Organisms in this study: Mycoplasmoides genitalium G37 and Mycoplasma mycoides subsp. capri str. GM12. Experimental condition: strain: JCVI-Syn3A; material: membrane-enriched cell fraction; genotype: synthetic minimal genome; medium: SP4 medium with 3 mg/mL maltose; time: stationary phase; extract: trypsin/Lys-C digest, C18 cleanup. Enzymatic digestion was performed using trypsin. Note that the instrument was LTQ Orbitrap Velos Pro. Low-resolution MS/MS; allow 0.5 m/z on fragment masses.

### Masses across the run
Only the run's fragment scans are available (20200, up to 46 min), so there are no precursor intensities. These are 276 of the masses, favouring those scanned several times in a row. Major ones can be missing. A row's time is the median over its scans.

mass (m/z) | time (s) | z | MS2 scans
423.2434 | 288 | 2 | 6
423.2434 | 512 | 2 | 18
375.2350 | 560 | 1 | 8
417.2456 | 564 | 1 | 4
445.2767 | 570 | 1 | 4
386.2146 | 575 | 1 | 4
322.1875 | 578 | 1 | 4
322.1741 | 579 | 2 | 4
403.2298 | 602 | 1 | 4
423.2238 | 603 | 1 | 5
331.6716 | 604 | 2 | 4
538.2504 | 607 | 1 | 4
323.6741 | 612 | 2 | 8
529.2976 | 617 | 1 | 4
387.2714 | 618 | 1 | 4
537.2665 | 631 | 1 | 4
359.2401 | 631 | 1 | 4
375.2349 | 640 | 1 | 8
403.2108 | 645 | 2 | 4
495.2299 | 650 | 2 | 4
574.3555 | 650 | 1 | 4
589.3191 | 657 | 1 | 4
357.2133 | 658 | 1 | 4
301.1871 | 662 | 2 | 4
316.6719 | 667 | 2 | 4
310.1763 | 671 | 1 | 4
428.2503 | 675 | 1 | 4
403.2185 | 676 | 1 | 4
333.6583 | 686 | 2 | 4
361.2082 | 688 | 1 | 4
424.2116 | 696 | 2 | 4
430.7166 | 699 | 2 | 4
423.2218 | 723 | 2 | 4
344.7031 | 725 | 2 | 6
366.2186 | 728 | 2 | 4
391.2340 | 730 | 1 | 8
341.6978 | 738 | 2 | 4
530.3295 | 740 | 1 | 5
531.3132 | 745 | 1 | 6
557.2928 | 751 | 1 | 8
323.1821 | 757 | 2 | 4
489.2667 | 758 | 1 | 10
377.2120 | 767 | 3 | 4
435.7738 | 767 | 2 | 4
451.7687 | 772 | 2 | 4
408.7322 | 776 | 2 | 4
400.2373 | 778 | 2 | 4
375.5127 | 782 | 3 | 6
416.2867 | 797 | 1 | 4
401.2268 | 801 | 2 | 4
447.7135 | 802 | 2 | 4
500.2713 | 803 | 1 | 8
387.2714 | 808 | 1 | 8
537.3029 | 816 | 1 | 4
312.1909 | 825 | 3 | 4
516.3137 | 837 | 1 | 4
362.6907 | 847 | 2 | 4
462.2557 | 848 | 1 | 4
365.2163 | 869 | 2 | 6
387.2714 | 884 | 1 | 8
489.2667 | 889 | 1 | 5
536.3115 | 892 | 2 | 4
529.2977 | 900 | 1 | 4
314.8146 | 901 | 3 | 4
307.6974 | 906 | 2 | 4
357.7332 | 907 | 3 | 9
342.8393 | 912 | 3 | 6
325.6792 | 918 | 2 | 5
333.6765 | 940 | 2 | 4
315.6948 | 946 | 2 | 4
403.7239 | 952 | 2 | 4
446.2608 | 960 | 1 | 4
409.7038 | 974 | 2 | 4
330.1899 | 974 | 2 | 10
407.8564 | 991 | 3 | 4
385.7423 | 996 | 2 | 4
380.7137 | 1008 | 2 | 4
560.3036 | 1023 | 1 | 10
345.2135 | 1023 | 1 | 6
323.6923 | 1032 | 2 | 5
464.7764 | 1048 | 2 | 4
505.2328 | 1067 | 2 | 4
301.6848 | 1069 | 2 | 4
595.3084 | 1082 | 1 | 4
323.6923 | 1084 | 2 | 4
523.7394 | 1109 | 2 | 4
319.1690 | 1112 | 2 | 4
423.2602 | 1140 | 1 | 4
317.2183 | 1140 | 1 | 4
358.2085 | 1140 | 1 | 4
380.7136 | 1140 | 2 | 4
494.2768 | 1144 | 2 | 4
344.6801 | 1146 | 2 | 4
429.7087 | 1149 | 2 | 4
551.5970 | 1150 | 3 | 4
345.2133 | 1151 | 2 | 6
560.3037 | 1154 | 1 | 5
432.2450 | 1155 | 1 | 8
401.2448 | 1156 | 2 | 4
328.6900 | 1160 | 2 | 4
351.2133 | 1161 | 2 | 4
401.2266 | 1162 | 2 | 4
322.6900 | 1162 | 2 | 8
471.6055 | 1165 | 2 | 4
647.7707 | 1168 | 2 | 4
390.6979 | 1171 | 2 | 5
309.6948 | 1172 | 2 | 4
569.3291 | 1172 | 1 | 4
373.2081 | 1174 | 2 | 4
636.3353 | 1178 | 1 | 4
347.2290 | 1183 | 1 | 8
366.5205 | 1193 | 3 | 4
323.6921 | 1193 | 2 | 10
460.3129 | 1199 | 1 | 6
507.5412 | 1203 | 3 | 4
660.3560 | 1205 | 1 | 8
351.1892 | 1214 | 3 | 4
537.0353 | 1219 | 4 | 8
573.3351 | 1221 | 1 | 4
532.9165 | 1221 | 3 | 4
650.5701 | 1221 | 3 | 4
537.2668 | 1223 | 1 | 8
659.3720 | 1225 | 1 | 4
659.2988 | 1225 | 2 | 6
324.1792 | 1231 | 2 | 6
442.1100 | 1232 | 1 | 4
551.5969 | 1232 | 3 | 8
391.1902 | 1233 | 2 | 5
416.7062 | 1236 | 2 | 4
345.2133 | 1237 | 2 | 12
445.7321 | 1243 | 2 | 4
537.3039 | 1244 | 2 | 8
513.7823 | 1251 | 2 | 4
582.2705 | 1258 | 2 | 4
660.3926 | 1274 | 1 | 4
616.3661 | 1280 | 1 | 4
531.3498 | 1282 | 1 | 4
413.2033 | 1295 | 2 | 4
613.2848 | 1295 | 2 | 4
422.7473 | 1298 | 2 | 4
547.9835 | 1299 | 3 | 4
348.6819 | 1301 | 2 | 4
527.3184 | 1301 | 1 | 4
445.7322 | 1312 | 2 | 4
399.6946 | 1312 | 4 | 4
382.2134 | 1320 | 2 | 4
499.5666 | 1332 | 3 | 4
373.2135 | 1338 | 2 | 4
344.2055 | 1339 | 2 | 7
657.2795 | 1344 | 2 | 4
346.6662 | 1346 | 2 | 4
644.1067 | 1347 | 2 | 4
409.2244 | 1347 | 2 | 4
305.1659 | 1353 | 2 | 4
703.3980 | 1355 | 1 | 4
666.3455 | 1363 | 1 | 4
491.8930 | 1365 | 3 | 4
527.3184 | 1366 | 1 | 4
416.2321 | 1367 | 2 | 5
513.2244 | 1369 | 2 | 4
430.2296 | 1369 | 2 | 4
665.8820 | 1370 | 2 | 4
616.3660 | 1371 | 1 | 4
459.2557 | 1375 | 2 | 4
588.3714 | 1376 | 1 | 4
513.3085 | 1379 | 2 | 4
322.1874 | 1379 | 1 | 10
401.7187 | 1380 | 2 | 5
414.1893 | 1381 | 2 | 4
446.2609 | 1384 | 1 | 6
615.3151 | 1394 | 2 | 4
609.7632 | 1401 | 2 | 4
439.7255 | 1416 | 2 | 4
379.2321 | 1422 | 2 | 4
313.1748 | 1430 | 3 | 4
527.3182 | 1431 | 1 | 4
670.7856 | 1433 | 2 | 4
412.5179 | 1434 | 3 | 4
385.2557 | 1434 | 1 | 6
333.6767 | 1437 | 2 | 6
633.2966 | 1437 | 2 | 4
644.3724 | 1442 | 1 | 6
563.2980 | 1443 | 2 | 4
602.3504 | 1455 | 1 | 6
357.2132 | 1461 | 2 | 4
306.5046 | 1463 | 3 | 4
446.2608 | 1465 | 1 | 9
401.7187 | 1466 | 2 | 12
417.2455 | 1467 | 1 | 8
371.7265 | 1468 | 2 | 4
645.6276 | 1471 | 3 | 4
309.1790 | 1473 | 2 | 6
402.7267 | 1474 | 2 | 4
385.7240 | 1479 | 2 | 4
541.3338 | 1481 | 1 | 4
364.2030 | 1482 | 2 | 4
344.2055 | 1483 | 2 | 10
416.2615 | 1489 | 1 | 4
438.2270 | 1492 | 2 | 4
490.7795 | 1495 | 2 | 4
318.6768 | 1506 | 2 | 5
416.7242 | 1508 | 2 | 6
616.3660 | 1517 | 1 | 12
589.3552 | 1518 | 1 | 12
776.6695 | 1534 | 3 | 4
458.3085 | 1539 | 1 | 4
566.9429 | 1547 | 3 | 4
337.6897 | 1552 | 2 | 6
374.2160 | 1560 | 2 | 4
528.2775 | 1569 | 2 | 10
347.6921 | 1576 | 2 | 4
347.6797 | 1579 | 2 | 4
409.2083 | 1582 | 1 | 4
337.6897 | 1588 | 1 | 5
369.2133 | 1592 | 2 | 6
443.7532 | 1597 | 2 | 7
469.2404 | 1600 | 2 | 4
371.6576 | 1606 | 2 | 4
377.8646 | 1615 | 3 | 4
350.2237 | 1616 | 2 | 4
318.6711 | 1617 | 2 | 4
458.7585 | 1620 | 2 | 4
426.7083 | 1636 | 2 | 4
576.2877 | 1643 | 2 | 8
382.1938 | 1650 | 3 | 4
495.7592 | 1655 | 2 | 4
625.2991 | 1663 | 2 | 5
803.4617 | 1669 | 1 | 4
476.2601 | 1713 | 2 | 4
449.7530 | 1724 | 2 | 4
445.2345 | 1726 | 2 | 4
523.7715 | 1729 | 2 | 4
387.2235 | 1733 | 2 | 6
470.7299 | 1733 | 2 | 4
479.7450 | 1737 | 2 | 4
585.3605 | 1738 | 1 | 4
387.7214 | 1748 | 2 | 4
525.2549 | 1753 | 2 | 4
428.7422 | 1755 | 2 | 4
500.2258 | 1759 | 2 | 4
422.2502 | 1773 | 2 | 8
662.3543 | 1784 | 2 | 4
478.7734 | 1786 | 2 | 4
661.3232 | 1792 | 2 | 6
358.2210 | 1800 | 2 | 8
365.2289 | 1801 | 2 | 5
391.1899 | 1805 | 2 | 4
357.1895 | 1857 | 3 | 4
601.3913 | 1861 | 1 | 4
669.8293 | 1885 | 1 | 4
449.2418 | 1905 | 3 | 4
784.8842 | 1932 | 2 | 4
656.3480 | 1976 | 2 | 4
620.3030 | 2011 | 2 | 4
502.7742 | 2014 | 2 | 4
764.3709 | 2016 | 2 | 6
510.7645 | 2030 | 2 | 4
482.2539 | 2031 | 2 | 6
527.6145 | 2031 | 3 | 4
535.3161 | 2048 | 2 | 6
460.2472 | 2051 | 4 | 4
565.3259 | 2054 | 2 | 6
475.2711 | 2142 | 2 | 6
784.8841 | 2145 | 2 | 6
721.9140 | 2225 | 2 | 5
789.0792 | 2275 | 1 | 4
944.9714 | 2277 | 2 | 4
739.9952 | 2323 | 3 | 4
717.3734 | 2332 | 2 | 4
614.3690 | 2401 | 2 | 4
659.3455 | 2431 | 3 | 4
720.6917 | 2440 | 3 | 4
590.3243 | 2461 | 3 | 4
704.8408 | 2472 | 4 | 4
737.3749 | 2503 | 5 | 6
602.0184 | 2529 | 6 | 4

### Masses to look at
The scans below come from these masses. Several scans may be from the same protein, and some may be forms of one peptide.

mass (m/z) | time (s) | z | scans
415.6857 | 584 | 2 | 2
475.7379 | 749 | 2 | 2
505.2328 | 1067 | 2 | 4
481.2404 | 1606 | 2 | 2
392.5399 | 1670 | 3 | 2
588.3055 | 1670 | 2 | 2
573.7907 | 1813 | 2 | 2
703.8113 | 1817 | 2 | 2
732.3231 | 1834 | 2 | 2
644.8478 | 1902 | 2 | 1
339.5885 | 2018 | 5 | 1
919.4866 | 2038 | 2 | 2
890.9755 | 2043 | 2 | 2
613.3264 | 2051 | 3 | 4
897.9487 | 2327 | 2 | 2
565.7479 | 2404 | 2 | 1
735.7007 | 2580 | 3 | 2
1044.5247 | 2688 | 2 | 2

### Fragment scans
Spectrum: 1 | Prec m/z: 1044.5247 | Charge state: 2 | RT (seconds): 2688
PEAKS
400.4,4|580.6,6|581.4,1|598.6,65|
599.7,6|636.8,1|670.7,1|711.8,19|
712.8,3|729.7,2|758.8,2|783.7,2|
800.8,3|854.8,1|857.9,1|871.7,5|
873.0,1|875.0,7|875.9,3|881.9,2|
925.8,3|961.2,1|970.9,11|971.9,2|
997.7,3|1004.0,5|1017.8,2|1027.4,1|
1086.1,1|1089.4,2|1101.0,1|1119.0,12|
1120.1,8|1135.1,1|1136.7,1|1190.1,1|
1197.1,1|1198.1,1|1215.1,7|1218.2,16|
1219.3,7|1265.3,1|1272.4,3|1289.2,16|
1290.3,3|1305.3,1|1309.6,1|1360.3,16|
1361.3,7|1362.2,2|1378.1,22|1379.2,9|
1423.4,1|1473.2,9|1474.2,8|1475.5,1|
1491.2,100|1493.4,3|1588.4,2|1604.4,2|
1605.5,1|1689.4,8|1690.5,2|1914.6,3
Fragment matches:
400.4,y3+
598.6,y5+ or b6+
711.8,y6+
800.8,b8+
871.7,b9+
875.0,y7+
875.9,y7+ 13C
970.9,b10+
971.9,b10+ 13C
1119.0,y9+
1120.1,y9+ 13C
1378.1,b13+
1379.2,b13+ 13C
1473.2,b14-H2O+ or y13-H2O+
1491.2,y13+
Matches:
- GAINELMAAVDEYIPTPQR, unlikely

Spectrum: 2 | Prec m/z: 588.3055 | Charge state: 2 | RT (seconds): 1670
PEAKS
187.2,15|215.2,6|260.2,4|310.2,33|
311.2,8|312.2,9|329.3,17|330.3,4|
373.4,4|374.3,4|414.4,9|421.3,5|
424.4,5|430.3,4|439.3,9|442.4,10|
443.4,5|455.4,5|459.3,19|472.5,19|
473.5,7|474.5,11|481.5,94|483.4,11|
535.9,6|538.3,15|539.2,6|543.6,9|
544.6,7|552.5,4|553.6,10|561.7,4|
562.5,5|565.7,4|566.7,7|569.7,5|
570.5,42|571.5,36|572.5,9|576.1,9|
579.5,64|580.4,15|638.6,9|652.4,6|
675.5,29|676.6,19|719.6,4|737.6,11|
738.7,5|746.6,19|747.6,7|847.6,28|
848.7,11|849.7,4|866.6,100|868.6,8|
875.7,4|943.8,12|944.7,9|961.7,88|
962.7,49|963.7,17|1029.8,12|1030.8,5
Fragment matches:
187.2,a2+
215.2,b2+
310.2,y2+
312.2,b3-NH3+
329.3,b3+
421.3,y3-H2O+
424.4,y7++
430.3,b4+
439.3,y3+
472.5,y8-H2O++
481.5,y8++
483.4,b5-H2O+
538.3,y4+ or y9++
579.5,precursor-H2O++
638.6,b6+
675.5,y5+
719.6,b7-H2O+
737.6,b7+
738.7,b7+ 13C
746.6,y6+
747.6,y6+ 13C
847.6,y7+
866.6,b8+
961.7,y8+
962.7,y8+ 13C
1029.8,b9+
1030.8,b9+ 13C
Matches:
- TINTAHVEYK, confident

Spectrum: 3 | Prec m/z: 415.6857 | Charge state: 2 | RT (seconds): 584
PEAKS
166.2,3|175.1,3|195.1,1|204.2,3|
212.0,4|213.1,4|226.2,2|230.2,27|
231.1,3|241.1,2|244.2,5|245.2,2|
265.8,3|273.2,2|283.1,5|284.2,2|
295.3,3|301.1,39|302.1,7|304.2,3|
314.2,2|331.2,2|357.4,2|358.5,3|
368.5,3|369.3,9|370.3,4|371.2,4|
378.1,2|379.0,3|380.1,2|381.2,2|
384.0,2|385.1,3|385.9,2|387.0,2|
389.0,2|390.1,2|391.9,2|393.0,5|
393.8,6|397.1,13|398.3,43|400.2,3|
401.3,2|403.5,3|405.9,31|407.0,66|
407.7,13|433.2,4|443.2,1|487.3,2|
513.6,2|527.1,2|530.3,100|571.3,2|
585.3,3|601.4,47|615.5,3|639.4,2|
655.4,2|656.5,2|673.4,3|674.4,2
Fragment matches:
175.1,y1+
212.0,b2-H2O+
230.2,b2+
273.2,a3+
283.1,b3-H2O+
301.1,b3+
304.2,y2+
381.2,b4-NH3+
398.3,b4+
407.0,precursor-H2O++
407.7,precursor-NH3++
433.2,y3+
530.3,y4+
601.4,y5+
Matches:
- DNAPEER, confident

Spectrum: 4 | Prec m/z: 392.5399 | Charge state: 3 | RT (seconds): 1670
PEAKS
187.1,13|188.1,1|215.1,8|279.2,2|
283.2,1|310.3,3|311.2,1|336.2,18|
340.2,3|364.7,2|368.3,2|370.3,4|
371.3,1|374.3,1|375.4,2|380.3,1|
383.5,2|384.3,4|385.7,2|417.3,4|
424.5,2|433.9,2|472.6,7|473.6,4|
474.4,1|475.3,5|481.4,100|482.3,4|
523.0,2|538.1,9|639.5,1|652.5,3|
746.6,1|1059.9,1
The same neutral mass as scan 2, in a different charge state and at about the same time. Recurring here: scan 2's b2+, y2+, y7++ and y8++.
Fragment matches:
187.1,a2+
215.1,b2+
310.3,y2+
364.7,y6-H2O++
424.5,y7++
433.9,b8++
481.4,y8++
538.1,y9++ or y4+
Matches:
- TINTAHVEYK, confident

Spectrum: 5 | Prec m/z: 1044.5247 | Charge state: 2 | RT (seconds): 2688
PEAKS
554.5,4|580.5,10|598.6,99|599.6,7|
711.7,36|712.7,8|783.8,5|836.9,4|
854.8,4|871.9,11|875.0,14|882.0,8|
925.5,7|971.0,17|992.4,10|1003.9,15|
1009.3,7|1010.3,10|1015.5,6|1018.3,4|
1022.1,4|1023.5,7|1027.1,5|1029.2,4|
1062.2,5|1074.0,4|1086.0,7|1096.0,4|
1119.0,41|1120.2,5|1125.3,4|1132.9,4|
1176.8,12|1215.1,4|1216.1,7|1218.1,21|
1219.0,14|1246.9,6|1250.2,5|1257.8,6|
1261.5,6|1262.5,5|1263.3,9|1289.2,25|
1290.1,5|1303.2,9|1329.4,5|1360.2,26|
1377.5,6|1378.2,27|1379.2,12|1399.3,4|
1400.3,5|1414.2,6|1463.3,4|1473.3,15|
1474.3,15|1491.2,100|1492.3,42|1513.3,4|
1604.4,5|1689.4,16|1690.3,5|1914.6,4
Fragment matches:
580.5,b6-H2O+ or y5-H2O+
598.6,y5+ or b6+
711.7,y6+
783.8,b8-NH3+
854.8,b9-NH3+
871.9,b9+
875.0,y7+
971.0,b10+
1003.9,y8+
1119.0,y9+
1120.2,y9+ 13C
1218.1,y10+
1219.0,y10+ 13C
1360.2,y12+
1491.2,y13+
1492.3,y13+ 13C
Matches:
- GAINELMAAVDEYIPTPQR, possible

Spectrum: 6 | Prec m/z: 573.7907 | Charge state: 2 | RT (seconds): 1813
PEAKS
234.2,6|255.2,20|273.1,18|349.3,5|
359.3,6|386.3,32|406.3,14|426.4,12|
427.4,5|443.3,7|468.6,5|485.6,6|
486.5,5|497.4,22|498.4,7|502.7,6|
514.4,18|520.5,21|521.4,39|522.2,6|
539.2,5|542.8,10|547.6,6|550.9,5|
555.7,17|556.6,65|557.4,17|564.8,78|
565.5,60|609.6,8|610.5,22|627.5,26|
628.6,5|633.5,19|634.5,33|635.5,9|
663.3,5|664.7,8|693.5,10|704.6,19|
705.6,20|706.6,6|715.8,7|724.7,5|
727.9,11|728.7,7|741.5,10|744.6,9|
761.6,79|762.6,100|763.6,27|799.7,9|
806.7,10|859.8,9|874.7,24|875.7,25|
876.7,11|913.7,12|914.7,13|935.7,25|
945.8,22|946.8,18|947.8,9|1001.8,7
Fragment matches:
234.2,y2+
255.2,b3-H2O+
273.1,b3+
349.3,y3+
386.3,b4+
406.3,y4+
443.3,b5+
514.4,b6+
520.5,y5+
564.8,precursor-H2O++
609.6,b7-H2O+
627.5,b7+
628.6,b7+ 13C
633.5,y6+
704.6,y7+
724.7,b8-NH3+
741.5,b8+
744.6,y8-NH3+
761.6,y8+
874.7,y9+
913.7,b10+
945.8,y10+
Matches:
- (cam)-GSALGALNGDSK, possible

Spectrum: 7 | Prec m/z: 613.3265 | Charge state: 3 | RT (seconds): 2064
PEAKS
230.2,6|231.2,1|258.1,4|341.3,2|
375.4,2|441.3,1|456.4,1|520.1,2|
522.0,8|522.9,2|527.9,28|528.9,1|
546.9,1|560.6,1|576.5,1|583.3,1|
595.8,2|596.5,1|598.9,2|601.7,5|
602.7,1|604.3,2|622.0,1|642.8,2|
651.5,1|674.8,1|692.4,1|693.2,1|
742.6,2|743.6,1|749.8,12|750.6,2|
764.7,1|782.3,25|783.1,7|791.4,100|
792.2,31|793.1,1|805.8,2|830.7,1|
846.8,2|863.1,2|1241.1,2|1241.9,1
Fragment matches:
230.2,a2+
258.1,b2+
341.3,y3+
527.9,y15+++
749.8,b14++
782.3,y15-H2O++
791.4,y15++
Matches:
- (cam)-SLPHVNIGTIGHVDHGK, likely

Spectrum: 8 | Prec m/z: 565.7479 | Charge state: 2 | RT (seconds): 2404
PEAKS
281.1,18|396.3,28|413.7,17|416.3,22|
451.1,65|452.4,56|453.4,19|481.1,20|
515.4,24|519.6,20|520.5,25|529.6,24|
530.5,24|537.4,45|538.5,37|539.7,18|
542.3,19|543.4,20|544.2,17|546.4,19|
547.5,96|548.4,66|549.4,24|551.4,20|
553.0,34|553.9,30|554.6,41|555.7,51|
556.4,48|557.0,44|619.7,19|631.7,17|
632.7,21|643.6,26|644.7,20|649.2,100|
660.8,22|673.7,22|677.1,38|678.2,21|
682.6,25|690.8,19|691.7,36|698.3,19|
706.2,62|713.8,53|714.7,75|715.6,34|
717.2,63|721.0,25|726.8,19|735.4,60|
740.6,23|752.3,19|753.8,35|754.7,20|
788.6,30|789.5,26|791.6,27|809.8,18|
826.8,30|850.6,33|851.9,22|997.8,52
Fragment matches:
281.1,y2+
396.3,y3+
557.0,precursor-H2O++
735.4,b6+
850.6,b7+
997.8,b8+
Matches:
- DLLTEYDFD, unlikely

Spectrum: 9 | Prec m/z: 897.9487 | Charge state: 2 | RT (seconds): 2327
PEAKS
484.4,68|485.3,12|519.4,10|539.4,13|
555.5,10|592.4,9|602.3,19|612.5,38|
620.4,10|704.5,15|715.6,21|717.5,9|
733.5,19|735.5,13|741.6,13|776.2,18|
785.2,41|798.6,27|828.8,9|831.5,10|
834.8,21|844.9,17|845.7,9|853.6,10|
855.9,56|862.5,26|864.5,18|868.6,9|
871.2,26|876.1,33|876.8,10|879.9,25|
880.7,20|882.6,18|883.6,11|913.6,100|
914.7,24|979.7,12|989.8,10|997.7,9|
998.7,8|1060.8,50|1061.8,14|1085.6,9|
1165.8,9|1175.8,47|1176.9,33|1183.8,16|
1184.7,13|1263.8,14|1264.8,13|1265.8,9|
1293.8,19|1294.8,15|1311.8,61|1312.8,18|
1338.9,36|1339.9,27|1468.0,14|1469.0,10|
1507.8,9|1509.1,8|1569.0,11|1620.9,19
Fragment matches:
484.4,y4+
485.3,y4+ 13C
555.5,y5+
592.4,a5+
602.3,b5-H2O+
612.5,y6+
620.4,b5+
717.5,b6-H2O+
735.5,b6+
741.6,y7+
785.2,y14++
798.6,y8+
864.5,b7-H2O+
882.6,b7+
883.6,b7+ 13C
913.6,y9+
914.7,y9+ 13C
979.7,b8-H2O+
997.7,b8+
1060.8,y10+
1061.8,y10+ 13C
1165.8,b10-H2O+
1175.8,y11+
1176.9,y11+ 13C
1183.8,b10+
1184.7,b10+ 13C
1293.8,b12-H2O+
1294.8,b12-H2O+ 13C
1311.8,b12+
1312.8,b12+ 13C
1338.9,y12+
1339.9,y12+ 13C
1468.0,y13+
1469.0,y13+ 13C
1507.8,b14+
1569.0,y14+
1620.9,b15+
Matches:
- LLTEYDFDGEGAPVIR, confident

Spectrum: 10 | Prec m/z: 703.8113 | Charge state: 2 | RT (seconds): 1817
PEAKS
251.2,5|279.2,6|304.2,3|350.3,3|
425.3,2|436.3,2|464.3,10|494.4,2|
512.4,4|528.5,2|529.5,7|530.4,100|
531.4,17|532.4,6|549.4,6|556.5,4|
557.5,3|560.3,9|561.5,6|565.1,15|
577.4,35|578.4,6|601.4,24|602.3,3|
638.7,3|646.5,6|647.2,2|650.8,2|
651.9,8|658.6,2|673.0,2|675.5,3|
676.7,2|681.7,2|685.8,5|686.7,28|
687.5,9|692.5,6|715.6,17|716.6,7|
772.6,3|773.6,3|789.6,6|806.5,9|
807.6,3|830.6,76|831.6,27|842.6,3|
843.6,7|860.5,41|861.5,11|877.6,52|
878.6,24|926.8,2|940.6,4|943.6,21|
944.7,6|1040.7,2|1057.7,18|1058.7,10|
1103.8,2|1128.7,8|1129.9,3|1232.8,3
Relative to scan 3, this peptide measures about 576.25 Da heavier. The peaks in common include that scan's y2+, y4+ and y5+. Moved by the same mass: scan 3's b2+ to 806.5 (b7+ here), b3+ to 877.6 (b8+ here).
Fragment matches:
251.2,a2+
279.2,b2+
304.2,y2+
350.3,b3+
436.3,a4+
464.3,b4+
512.4,y4-H2O+
529.5,y9++
530.4,y4+
531.4,y4+ 13C
549.4,a5+
560.3,b5-NH3+
565.1,y10++
577.4,b5+
578.4,b5+ 13C
601.4,y5+
602.3,y5+ 13C
646.5,y11++
675.5,b6-NH3+
692.5,b6+
715.6,y6+
716.6,y6+ 13C
789.6,b7-NH3+
806.5,b7+
807.6,b7+ 13C
830.6,y7+
831.6,y7+ 13C
860.5,b8-NH3+
861.5,b8-NH3+ 13C
877.6,b8+
878.6,b8+ 13C
943.6,y8+
944.7,y8+ 13C
1040.7,y9-NH3+
1057.7,y9+
1058.7,y9+ 13C
1103.8,b10+
1128.7,y10+
1129.9,y10+ 13C
1232.8,b11+
Matches:
- DYANIDNAPEER, confident

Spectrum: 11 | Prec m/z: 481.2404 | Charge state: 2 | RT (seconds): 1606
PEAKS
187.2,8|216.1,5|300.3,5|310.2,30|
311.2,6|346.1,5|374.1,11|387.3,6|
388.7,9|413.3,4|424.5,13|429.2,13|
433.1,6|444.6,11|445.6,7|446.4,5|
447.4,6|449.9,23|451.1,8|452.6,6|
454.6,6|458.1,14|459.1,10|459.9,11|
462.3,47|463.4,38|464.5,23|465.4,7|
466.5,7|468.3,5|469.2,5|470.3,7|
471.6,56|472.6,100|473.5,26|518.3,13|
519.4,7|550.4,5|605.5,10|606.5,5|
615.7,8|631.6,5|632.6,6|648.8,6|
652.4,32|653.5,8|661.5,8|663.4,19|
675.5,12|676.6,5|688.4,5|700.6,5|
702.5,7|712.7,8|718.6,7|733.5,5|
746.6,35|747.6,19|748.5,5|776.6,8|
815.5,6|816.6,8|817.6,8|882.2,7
Against scan 2, this peptide measures about 214.13 Da lighter. The peaks in common include that scan's y2+, y5+ and y6+. Moved by the same mass, divided by the ion's charge: that scan's b4+ to 216.1 (b2+ here), b8+ to 652.4 (b6+ here), b9+ to 815.5 (b7+ here), y8++ to 374.1 (y6++ here).
Fragment matches:
216.1,b2+
310.2,y2+
374.1,y6++
424.5,y7++ or b4+
472.6,precursor-H2O++
652.4,b6+
653.5,b6+ 13C
675.5,y5+
676.6,y5+ 13C
746.6,y6+
747.6,y6+ 13C
815.5,b7+
Matches:
- NTAHVEYK, probable

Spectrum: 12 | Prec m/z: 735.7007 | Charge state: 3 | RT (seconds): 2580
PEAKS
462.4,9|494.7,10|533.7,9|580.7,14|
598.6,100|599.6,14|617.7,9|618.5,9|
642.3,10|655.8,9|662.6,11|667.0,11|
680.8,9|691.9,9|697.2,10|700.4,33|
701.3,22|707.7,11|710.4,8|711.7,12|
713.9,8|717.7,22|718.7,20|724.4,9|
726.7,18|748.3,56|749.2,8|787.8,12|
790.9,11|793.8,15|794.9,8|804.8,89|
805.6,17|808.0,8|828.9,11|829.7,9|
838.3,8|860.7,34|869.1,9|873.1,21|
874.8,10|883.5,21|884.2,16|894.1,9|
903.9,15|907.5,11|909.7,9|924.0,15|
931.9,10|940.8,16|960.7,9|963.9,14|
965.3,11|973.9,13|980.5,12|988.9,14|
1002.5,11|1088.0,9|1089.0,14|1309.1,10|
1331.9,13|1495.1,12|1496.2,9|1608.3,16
Fragment matches:
598.6,y5+
599.6,y5+ 13C
680.8,y12++
711.7,y6+
748.3,b14++
804.8,b15++
874.8,y7+
903.9,b17++
988.9,y17++
1331.9,b13+
Matches:
- TGAINELM(ox)AAVDEYIPTPQR, possible

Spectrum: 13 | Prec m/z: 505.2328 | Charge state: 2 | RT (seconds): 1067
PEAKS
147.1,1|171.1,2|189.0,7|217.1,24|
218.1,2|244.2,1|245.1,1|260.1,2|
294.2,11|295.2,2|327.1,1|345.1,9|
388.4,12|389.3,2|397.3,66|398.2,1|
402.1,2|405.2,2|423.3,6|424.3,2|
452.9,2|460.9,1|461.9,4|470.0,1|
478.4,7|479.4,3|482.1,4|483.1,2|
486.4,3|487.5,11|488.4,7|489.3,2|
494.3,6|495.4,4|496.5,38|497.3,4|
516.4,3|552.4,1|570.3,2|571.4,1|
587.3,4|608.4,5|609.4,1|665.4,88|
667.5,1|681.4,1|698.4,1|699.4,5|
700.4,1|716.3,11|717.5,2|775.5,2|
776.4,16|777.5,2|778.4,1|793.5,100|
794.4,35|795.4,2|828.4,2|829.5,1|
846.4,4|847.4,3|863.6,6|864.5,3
Fragment matches:
217.1,b2+
294.2,y2+
345.1,b3+
388.4,y7-H2O++
397.3,y7++
402.1,b4+
423.3,y3+
424.3,y3+ 13C
461.9,y8++
494.3,y4+
496.5,precursor-H2O++
516.4,b5+
570.3,b6-NH3+
571.4,b6-NH3+ 13C
587.3,b6+
608.4,y5+
609.4,y5+ 13C
665.4,y6+
699.4,b7-NH3+
700.4,b7-NH3+ 13C
716.3,b7+
717.5,b7+ 13C
776.4,y7-NH3+
777.5,y7-NH3+ 13C
793.5,y7+
794.4,y7+ 13C
846.4,b8-NH3+
Matches:
- SEQGNAEFK, confident

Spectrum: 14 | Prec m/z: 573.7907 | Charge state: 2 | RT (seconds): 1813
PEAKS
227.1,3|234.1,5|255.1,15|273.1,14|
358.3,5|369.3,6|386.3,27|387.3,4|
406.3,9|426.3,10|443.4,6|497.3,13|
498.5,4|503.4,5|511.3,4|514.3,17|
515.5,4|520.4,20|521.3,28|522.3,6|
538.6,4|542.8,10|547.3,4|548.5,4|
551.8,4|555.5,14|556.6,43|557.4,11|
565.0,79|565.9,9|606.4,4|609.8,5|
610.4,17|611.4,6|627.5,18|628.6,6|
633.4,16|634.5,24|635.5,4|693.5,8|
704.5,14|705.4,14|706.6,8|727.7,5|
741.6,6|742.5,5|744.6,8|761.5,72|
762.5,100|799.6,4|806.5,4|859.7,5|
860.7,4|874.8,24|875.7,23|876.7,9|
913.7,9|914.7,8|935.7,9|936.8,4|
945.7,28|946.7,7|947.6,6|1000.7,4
Fragment matches:
234.1,y2+
255.1,b3-H2O+
273.1,b3+
358.3,a4+
386.3,b4+
387.3,b4+ 13C
406.3,y4+
443.4,b5+
503.4,y5-NH3+
514.3,b6+
515.5,b6+ 13C
520.4,y5+
565.0,precursor-H2O++
627.5,b7+
628.6,b7+ 13C
633.4,y6+
704.5,y7+
741.6,b8+
744.6,y8-NH3+
761.5,y8+
874.8,y9+
913.7,b10+
945.7,y10+
946.7,y10+ 13C
1000.7,b11+
Matches:
- (cam)-GSALGALNGDSK, likely

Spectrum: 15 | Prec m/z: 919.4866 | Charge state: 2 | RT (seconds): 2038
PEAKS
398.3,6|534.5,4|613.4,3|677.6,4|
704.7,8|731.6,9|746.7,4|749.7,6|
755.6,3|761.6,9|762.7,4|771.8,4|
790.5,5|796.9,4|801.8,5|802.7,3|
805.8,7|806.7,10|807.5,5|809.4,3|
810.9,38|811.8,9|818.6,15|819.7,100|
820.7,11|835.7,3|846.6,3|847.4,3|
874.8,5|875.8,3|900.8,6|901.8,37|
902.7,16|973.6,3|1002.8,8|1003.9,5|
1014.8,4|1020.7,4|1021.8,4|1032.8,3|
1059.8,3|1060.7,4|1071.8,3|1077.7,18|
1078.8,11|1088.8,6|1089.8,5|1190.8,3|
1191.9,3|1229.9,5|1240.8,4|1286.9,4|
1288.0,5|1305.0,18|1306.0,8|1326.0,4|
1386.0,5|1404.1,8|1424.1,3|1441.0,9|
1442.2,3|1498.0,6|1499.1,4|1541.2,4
Fragment matches:
398.3,y3+
534.5,b5+
731.6,y6-H2O+
749.7,y6+
761.6,b7+
762.7,b7+ 13C
801.8,b8-NH3+
806.7,y7+
807.5,y7+ 13C
810.9,y15-H2O++
818.6,b8+
819.7,y15++
901.8,b9-H2O+
1002.8,y9-H2O+
1003.9,y9-H2O+ 13C
1014.8,b10-H2O+
1020.7,y9+
1032.8,b10+
1059.8,y10-H2O+
1060.7,y10-NH3+
1071.8,b11-H2O+
1077.7,y10+
1078.8,y10+ 13C
1190.8,y11+
1286.9,y12-H2O+
1288.0,y12-NH3+
1305.0,y12+
1306.0,y12+ 13C
1326.0,b13+
1386.0,y13-H2O+
1404.1,y13+
1424.1,b14-NH3+
1441.0,b14+
1442.2,b14+ 13C
1541.2,y14+
Matches:
- SLPHVNIGTIGHVDH(cam)GK, likely
- SLPHVNIGTIGH(cam)VDHGK, unlikely
The fragments leave the site open.

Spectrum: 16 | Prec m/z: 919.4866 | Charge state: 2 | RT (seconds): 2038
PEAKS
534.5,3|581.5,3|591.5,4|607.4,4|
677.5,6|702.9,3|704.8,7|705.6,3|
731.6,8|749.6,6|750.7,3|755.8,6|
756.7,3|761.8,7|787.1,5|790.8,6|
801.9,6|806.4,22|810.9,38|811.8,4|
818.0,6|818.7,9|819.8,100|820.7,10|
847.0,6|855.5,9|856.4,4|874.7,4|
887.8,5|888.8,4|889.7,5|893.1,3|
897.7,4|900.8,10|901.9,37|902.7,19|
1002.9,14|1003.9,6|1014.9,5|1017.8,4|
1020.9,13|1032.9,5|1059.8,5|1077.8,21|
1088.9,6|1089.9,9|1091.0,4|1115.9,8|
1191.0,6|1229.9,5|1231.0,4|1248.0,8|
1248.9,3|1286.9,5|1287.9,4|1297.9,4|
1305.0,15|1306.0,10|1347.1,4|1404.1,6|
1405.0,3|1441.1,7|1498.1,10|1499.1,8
Fragment matches:
534.5,b5+
731.6,y6-H2O+
749.6,y6+
750.7,y6+ 13C
761.8,b7+
790.8,a8+
810.9,y15-H2O++
818.7,b8+
819.8,y15++
901.9,b9-H2O+
902.7,b9-H2O+ 13C
1002.9,y9-H2O+
1014.9,b10-H2O+
1020.9,y9+
1032.9,b10+
1059.8,y10-H2O+
1077.8,y10+
1089.9,b11+
1091.0,b11+ 13C
1191.0,y11+
1286.9,y12-H2O+
1305.0,y12+
1306.0,y12+ 13C
1404.1,y13+
1405.0,y13+ 13C
1498.1,b14+
1499.1,b14+ 13C
Matches:
- SLPHVNIGTIGH(cam)VDHGK, unlikely
- SLPHVNIGTIGHVDH(cam)GK, unlikely
- SLPHVNIGTIGHVD(cam)HGK, unlikely
The fragments leave the site open.

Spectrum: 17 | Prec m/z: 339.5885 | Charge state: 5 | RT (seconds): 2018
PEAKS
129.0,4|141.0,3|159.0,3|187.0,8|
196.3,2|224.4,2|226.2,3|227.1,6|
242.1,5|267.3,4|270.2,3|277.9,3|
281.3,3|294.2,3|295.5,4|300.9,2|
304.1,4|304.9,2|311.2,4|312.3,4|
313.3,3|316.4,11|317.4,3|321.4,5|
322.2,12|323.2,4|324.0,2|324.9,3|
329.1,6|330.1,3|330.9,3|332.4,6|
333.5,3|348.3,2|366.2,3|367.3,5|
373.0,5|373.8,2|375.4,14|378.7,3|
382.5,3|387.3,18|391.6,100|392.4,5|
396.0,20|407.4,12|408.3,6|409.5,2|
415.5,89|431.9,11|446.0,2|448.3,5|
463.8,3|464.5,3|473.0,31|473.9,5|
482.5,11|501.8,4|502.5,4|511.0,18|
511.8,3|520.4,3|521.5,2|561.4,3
Fragment matches:
187.0,y2-NH3+
322.2,y9+++
348.3,b3+
375.4,y7++
431.9,y8++
473.0,b9++
482.5,y9++
511.0,y10++
Matches:
- LPHVNIGTIGHVDHGK, confident

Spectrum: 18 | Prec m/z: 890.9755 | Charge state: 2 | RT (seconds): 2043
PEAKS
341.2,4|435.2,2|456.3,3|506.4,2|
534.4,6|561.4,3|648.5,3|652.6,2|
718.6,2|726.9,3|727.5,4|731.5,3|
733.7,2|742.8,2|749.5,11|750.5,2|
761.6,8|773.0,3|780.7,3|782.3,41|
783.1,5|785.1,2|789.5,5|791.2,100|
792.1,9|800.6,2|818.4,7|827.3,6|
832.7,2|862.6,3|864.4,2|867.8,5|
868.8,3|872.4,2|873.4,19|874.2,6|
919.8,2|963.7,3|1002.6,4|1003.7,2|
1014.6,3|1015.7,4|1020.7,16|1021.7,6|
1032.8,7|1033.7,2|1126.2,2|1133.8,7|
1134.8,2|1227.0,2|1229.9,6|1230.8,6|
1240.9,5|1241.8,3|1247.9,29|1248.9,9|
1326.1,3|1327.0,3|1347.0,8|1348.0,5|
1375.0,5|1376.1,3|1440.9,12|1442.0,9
Fragment matches:
341.2,y3+
456.3,y4+
534.4,b5+
648.5,b6+
731.5,y7-H2O+
749.5,y7+
750.5,y7+ 13C
761.6,b7+
782.3,y15-H2O++
791.2,y15++
800.6,b8-H2O+
862.6,y8+
963.7,y9+
1002.6,y10-H2O+
1014.6,b10-H2O+
1015.7,b10-NH3+
1020.7,y10+
1021.7,y10+ 13C
1032.8,b10+
1033.7,b10+ 13C
1133.8,y11+
1134.8,y11+ 13C
1230.8,y12-NH3+
1247.9,y12+
1248.9,y12+ 13C
1347.0,y13+
1348.0,y13+ 13C
1440.9,b14+
1442.0,b14+ 13C
Matches:
- SLPHVNIGTIGHVDHGK, confident

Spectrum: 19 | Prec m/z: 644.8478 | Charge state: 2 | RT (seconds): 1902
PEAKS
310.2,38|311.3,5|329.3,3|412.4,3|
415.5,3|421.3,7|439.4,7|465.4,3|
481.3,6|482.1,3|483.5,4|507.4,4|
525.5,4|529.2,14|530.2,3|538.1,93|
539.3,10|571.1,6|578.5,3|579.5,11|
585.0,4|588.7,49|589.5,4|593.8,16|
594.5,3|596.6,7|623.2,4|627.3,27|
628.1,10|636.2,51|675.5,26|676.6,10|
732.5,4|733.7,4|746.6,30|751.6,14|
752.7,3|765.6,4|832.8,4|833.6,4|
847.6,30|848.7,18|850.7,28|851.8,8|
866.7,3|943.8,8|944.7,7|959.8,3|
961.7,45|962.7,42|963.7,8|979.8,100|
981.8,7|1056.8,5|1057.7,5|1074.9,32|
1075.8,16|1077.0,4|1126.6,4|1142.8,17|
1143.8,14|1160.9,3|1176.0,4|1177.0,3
Against scan 2, this peptide measures about 113.08 Da heavier. Recurring here: that scan's y2+, y3+, y5+, y6+, y7+ and y8+. Moved by the same mass, divided by the ion's charge: scan 2's b6+ to 751.6 (b7+ here), b7+ to 850.7 (b8+ here), b8+ to 979.8 (b9+ here), b9+ to 1142.8 (b10+ here), y8++ to 538.1 (y9++ here).
Fragment matches:
310.2,y2+
421.3,y3-H2O+
439.4,y3+
525.5,b5-H2O+
529.2,y9-H2O++
538.1,y9++
579.5,y10-H2O++
588.7,y10++
596.6,b6-H2O+
636.2,precursor-H2O++
675.5,y5+
676.6,y5+ 13C
746.6,y6+
751.6,b7+
752.7,b7+ 13C
847.6,y7+
848.7,y7+ 13C
850.7,b8+
851.8,b8+ 13C
943.8,y8-H2O+
961.7,y8+
979.8,b9+
1056.8,y9-H2O+
1074.9,y9+
1075.8,y9+ 13C
1142.8,b10+
1143.8,b10+ 13C
Matches:
- ITINTAHVEYK, confident

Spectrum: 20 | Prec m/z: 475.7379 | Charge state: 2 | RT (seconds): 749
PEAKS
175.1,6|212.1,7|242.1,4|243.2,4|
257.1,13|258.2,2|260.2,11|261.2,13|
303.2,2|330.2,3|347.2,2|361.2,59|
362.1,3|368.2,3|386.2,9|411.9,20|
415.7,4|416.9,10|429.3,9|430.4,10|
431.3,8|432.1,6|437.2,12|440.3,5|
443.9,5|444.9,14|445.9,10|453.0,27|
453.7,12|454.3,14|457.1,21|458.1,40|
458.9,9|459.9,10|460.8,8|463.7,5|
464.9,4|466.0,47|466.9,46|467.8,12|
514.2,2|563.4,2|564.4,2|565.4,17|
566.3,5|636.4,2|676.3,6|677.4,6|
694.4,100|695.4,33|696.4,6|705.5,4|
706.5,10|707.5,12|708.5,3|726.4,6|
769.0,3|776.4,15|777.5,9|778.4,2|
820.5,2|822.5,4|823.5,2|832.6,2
Fragment matches:
175.1,y1+
257.1,b2+
368.2,b3-H2O+
386.2,b3+
411.9,y6++
437.2,y3+
514.2,b4+
565.4,y4+
566.3,y4+ 13C
676.3,y5-H2O+
694.4,y5+
695.4,y5+ 13C
776.4,b6+
777.5,b6+ 13C
822.5,y6+
823.5,y6+ 13C
Matches:
- (cam)-AKEQFDR, possible
- AK(cam)EQFDR, unlikely
The fragments leave the site open.

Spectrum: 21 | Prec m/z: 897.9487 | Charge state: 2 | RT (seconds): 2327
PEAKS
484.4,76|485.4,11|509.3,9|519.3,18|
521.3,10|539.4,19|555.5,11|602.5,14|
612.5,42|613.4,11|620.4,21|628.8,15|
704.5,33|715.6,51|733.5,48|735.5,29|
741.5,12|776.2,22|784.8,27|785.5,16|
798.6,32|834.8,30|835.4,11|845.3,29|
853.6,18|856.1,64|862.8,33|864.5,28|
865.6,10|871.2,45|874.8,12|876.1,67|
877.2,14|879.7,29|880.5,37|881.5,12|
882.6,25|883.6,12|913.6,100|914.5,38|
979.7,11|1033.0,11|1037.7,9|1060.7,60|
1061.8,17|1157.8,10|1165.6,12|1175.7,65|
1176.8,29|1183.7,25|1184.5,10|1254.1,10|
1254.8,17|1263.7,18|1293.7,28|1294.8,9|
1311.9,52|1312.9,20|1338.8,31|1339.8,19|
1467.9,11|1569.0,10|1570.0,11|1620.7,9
Same precursor as scan 9 and at about the same time. The peaks in common include scan 9's y7+, y8+, y9+, y10+, y11+, y12+, y13+ and y14+.
Fragment matches:
484.4,y4+
485.4,y4+ 13C
555.5,y5+
602.5,b5-H2O+
612.5,y6+
613.4,y6+ 13C
620.4,b5+
735.5,b6+
741.5,y7+
798.6,y8+
864.5,b7-H2O+
865.6,b7-H2O+ 13C
882.6,b7+
883.6,b7+ 13C
913.6,y9+
914.5,y9+ 13C
1060.7,y10+
1061.8,y10+ 13C
1165.6,b10-H2O+
1175.7,y11+
1176.8,y11+ 13C
1183.7,b10+
1184.5,b10+ 13C
1293.7,b12-H2O+
1294.8,b12-H2O+ 13C
1311.9,b12+
1312.9,b12+ 13C
1338.8,y12+
1339.8,y12+ 13C
1467.9,y13+
1569.0,y14+
1570.0,y14+ 13C
Matches:
- LLTEYDFDGEGAPVIR, confident

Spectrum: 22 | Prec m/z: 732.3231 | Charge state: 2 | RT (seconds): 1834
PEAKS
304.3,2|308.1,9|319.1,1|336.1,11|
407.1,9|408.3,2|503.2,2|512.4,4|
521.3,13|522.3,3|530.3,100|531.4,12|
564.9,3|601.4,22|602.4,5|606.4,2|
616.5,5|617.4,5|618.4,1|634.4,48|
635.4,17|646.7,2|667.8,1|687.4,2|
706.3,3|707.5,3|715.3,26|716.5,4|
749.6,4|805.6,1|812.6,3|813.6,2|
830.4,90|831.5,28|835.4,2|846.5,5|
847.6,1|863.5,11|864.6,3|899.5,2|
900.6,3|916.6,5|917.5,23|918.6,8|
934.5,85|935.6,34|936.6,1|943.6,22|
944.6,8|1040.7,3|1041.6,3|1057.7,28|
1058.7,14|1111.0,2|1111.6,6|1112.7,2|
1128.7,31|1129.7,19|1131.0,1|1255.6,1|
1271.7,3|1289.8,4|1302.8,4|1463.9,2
Compared with scan 10, this peptide measures about 57.02 Da heavier. The peaks in common include that scan's y4+, y5+, y6+, y7+, y8+, y9+, y10+ and y10++. Shifted by that mass: scan 10's b2+ to 336.1, b3+ to 407.1, b4+ to 521.3, b5+ to 634.4, b6+ to 749.6.
Fragment matches:
304.3,y2+
308.1,a2+
336.1,b2+
407.1,b3+
408.3,b3+ 13C
503.2,b4-H2O+
512.4,y4-H2O+
521.3,b4+
522.3,b4+ 13C
530.3,y4+
531.4,y4+ 13C
564.9,y10++
601.4,y5+
602.4,y5+ 13C
606.4,a5+
616.5,b5-H2O+
634.4,b5+
635.4,b5+ 13C
715.3,y6+
716.5,y6+ 13C
749.6,b6+
812.6,y7-H2O+
830.4,y7+
831.5,y7+ 13C
846.5,b7-NH3+
847.6,b7-NH3+ 13C
863.5,b7+
864.6,b7+ 13C
916.6,b8-H2O+
917.5,b8-NH3+
918.6,b8-NH3+ 13C
934.5,b8+
935.6,b8+ 13C
943.6,y8+
944.6,y8+ 13C
1057.7,y9+
1058.7,y9+ 13C
1111.6,y10-NH3+
1112.7,y10-NH3+ 13C
1128.7,y10+
1129.7,y10+ 13C
1271.7,b11-H2O+
1289.8,b11+
Matches:
- (cam)-DYANIDNAPEER, likely
- D(cam)YANIDNAPEER, unlikely
The fragments leave the site open.

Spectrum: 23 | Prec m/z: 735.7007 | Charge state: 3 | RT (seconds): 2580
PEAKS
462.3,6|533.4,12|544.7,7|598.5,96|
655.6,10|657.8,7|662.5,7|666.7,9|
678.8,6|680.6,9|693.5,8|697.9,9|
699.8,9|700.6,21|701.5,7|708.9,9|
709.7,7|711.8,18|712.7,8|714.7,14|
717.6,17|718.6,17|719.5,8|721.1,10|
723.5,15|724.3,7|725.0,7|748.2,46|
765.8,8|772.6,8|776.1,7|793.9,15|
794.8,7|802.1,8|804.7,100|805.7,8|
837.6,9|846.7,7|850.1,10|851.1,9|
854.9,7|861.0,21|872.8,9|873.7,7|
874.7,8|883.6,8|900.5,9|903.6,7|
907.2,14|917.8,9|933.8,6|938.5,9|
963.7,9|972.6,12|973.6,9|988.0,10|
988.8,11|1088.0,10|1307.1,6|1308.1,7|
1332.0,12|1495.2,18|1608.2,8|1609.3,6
Fragment matches:
544.7,b11++
598.5,y5+
657.8,b13-H2O++
666.7,b13++
680.6,y12++
699.8,b7+
711.8,y6+
712.7,y6+ 13C
748.2,b14++
804.7,b15++
846.7,b8+
874.7,y7+
903.6,b17++
917.8,b9+
988.8,b10+ or y17++
1088.0,b11+
1332.0,b13+
1495.2,b14+
1608.2,b15+
1609.3,b15+ 13C
Matches:
- TGAINELM(ox)AAVDEYIPTPQR, likely

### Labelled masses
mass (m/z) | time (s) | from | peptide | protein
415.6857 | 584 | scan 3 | DNAPEER | tuf
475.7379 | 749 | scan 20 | (cam)-AKEQFDR (uncertain) | tuf, if the peptide is right
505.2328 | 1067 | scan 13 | SEQGNAEFK | tuf
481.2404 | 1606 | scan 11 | NTAHVEYK | tuf
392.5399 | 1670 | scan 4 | TINTAHVEYK | tuf
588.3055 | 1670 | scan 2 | TINTAHVEYK | tuf
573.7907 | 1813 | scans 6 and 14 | (cam)-GSALGALNGDSK (uncertain) | tuf, if the peptide is right
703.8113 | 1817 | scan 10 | DYANIDNAPEER | tuf
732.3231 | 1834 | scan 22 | (cam)-DYANIDNAPEER (site uncertain) | tuf
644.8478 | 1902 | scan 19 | ITINTAHVEYK | tuf
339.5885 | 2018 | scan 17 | LPHVNIGTIGHVDHGK | tuf
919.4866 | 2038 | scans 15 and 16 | SLPHVNIGTIGHVDH(cam)GK (uncertain) | tuf, if the peptide is right
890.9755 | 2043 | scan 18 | SLPHVNIGTIGHVDHGK | tuf
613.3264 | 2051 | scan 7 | (cam)-SLPHVNIGTIGHVDHGK (uncertain) | tuf, if the peptide is right
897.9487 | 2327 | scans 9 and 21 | LLTEYDFDGEGAPVIR | tuf
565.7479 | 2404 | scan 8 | DLLTEYDFD (only a guess) | tuf, if the peptide is right
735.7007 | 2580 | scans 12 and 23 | TGAINELM(ox)AAVDEYIPTPQR (uncertain) | tuf, if the peptide is right
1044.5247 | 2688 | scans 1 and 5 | GAINELMAAVDEYIPTPQR (only a guess) | tuf, if the peptide is right

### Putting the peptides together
- Scans 2, 3, 4, 9, 10, 11, 13, 17, 18, 19, 21 and 22: 9 peptides of Elongation factor Tu (tuf, Q6MU81, Mycoplasma mycoides). These scans cover residues 9-25, 37-57, 61-71 and 157-172 of its 395 residues. Scans 1, 5, 6, 7, 8, 12, 14, 15, 16, 20 and 23 may belong here too.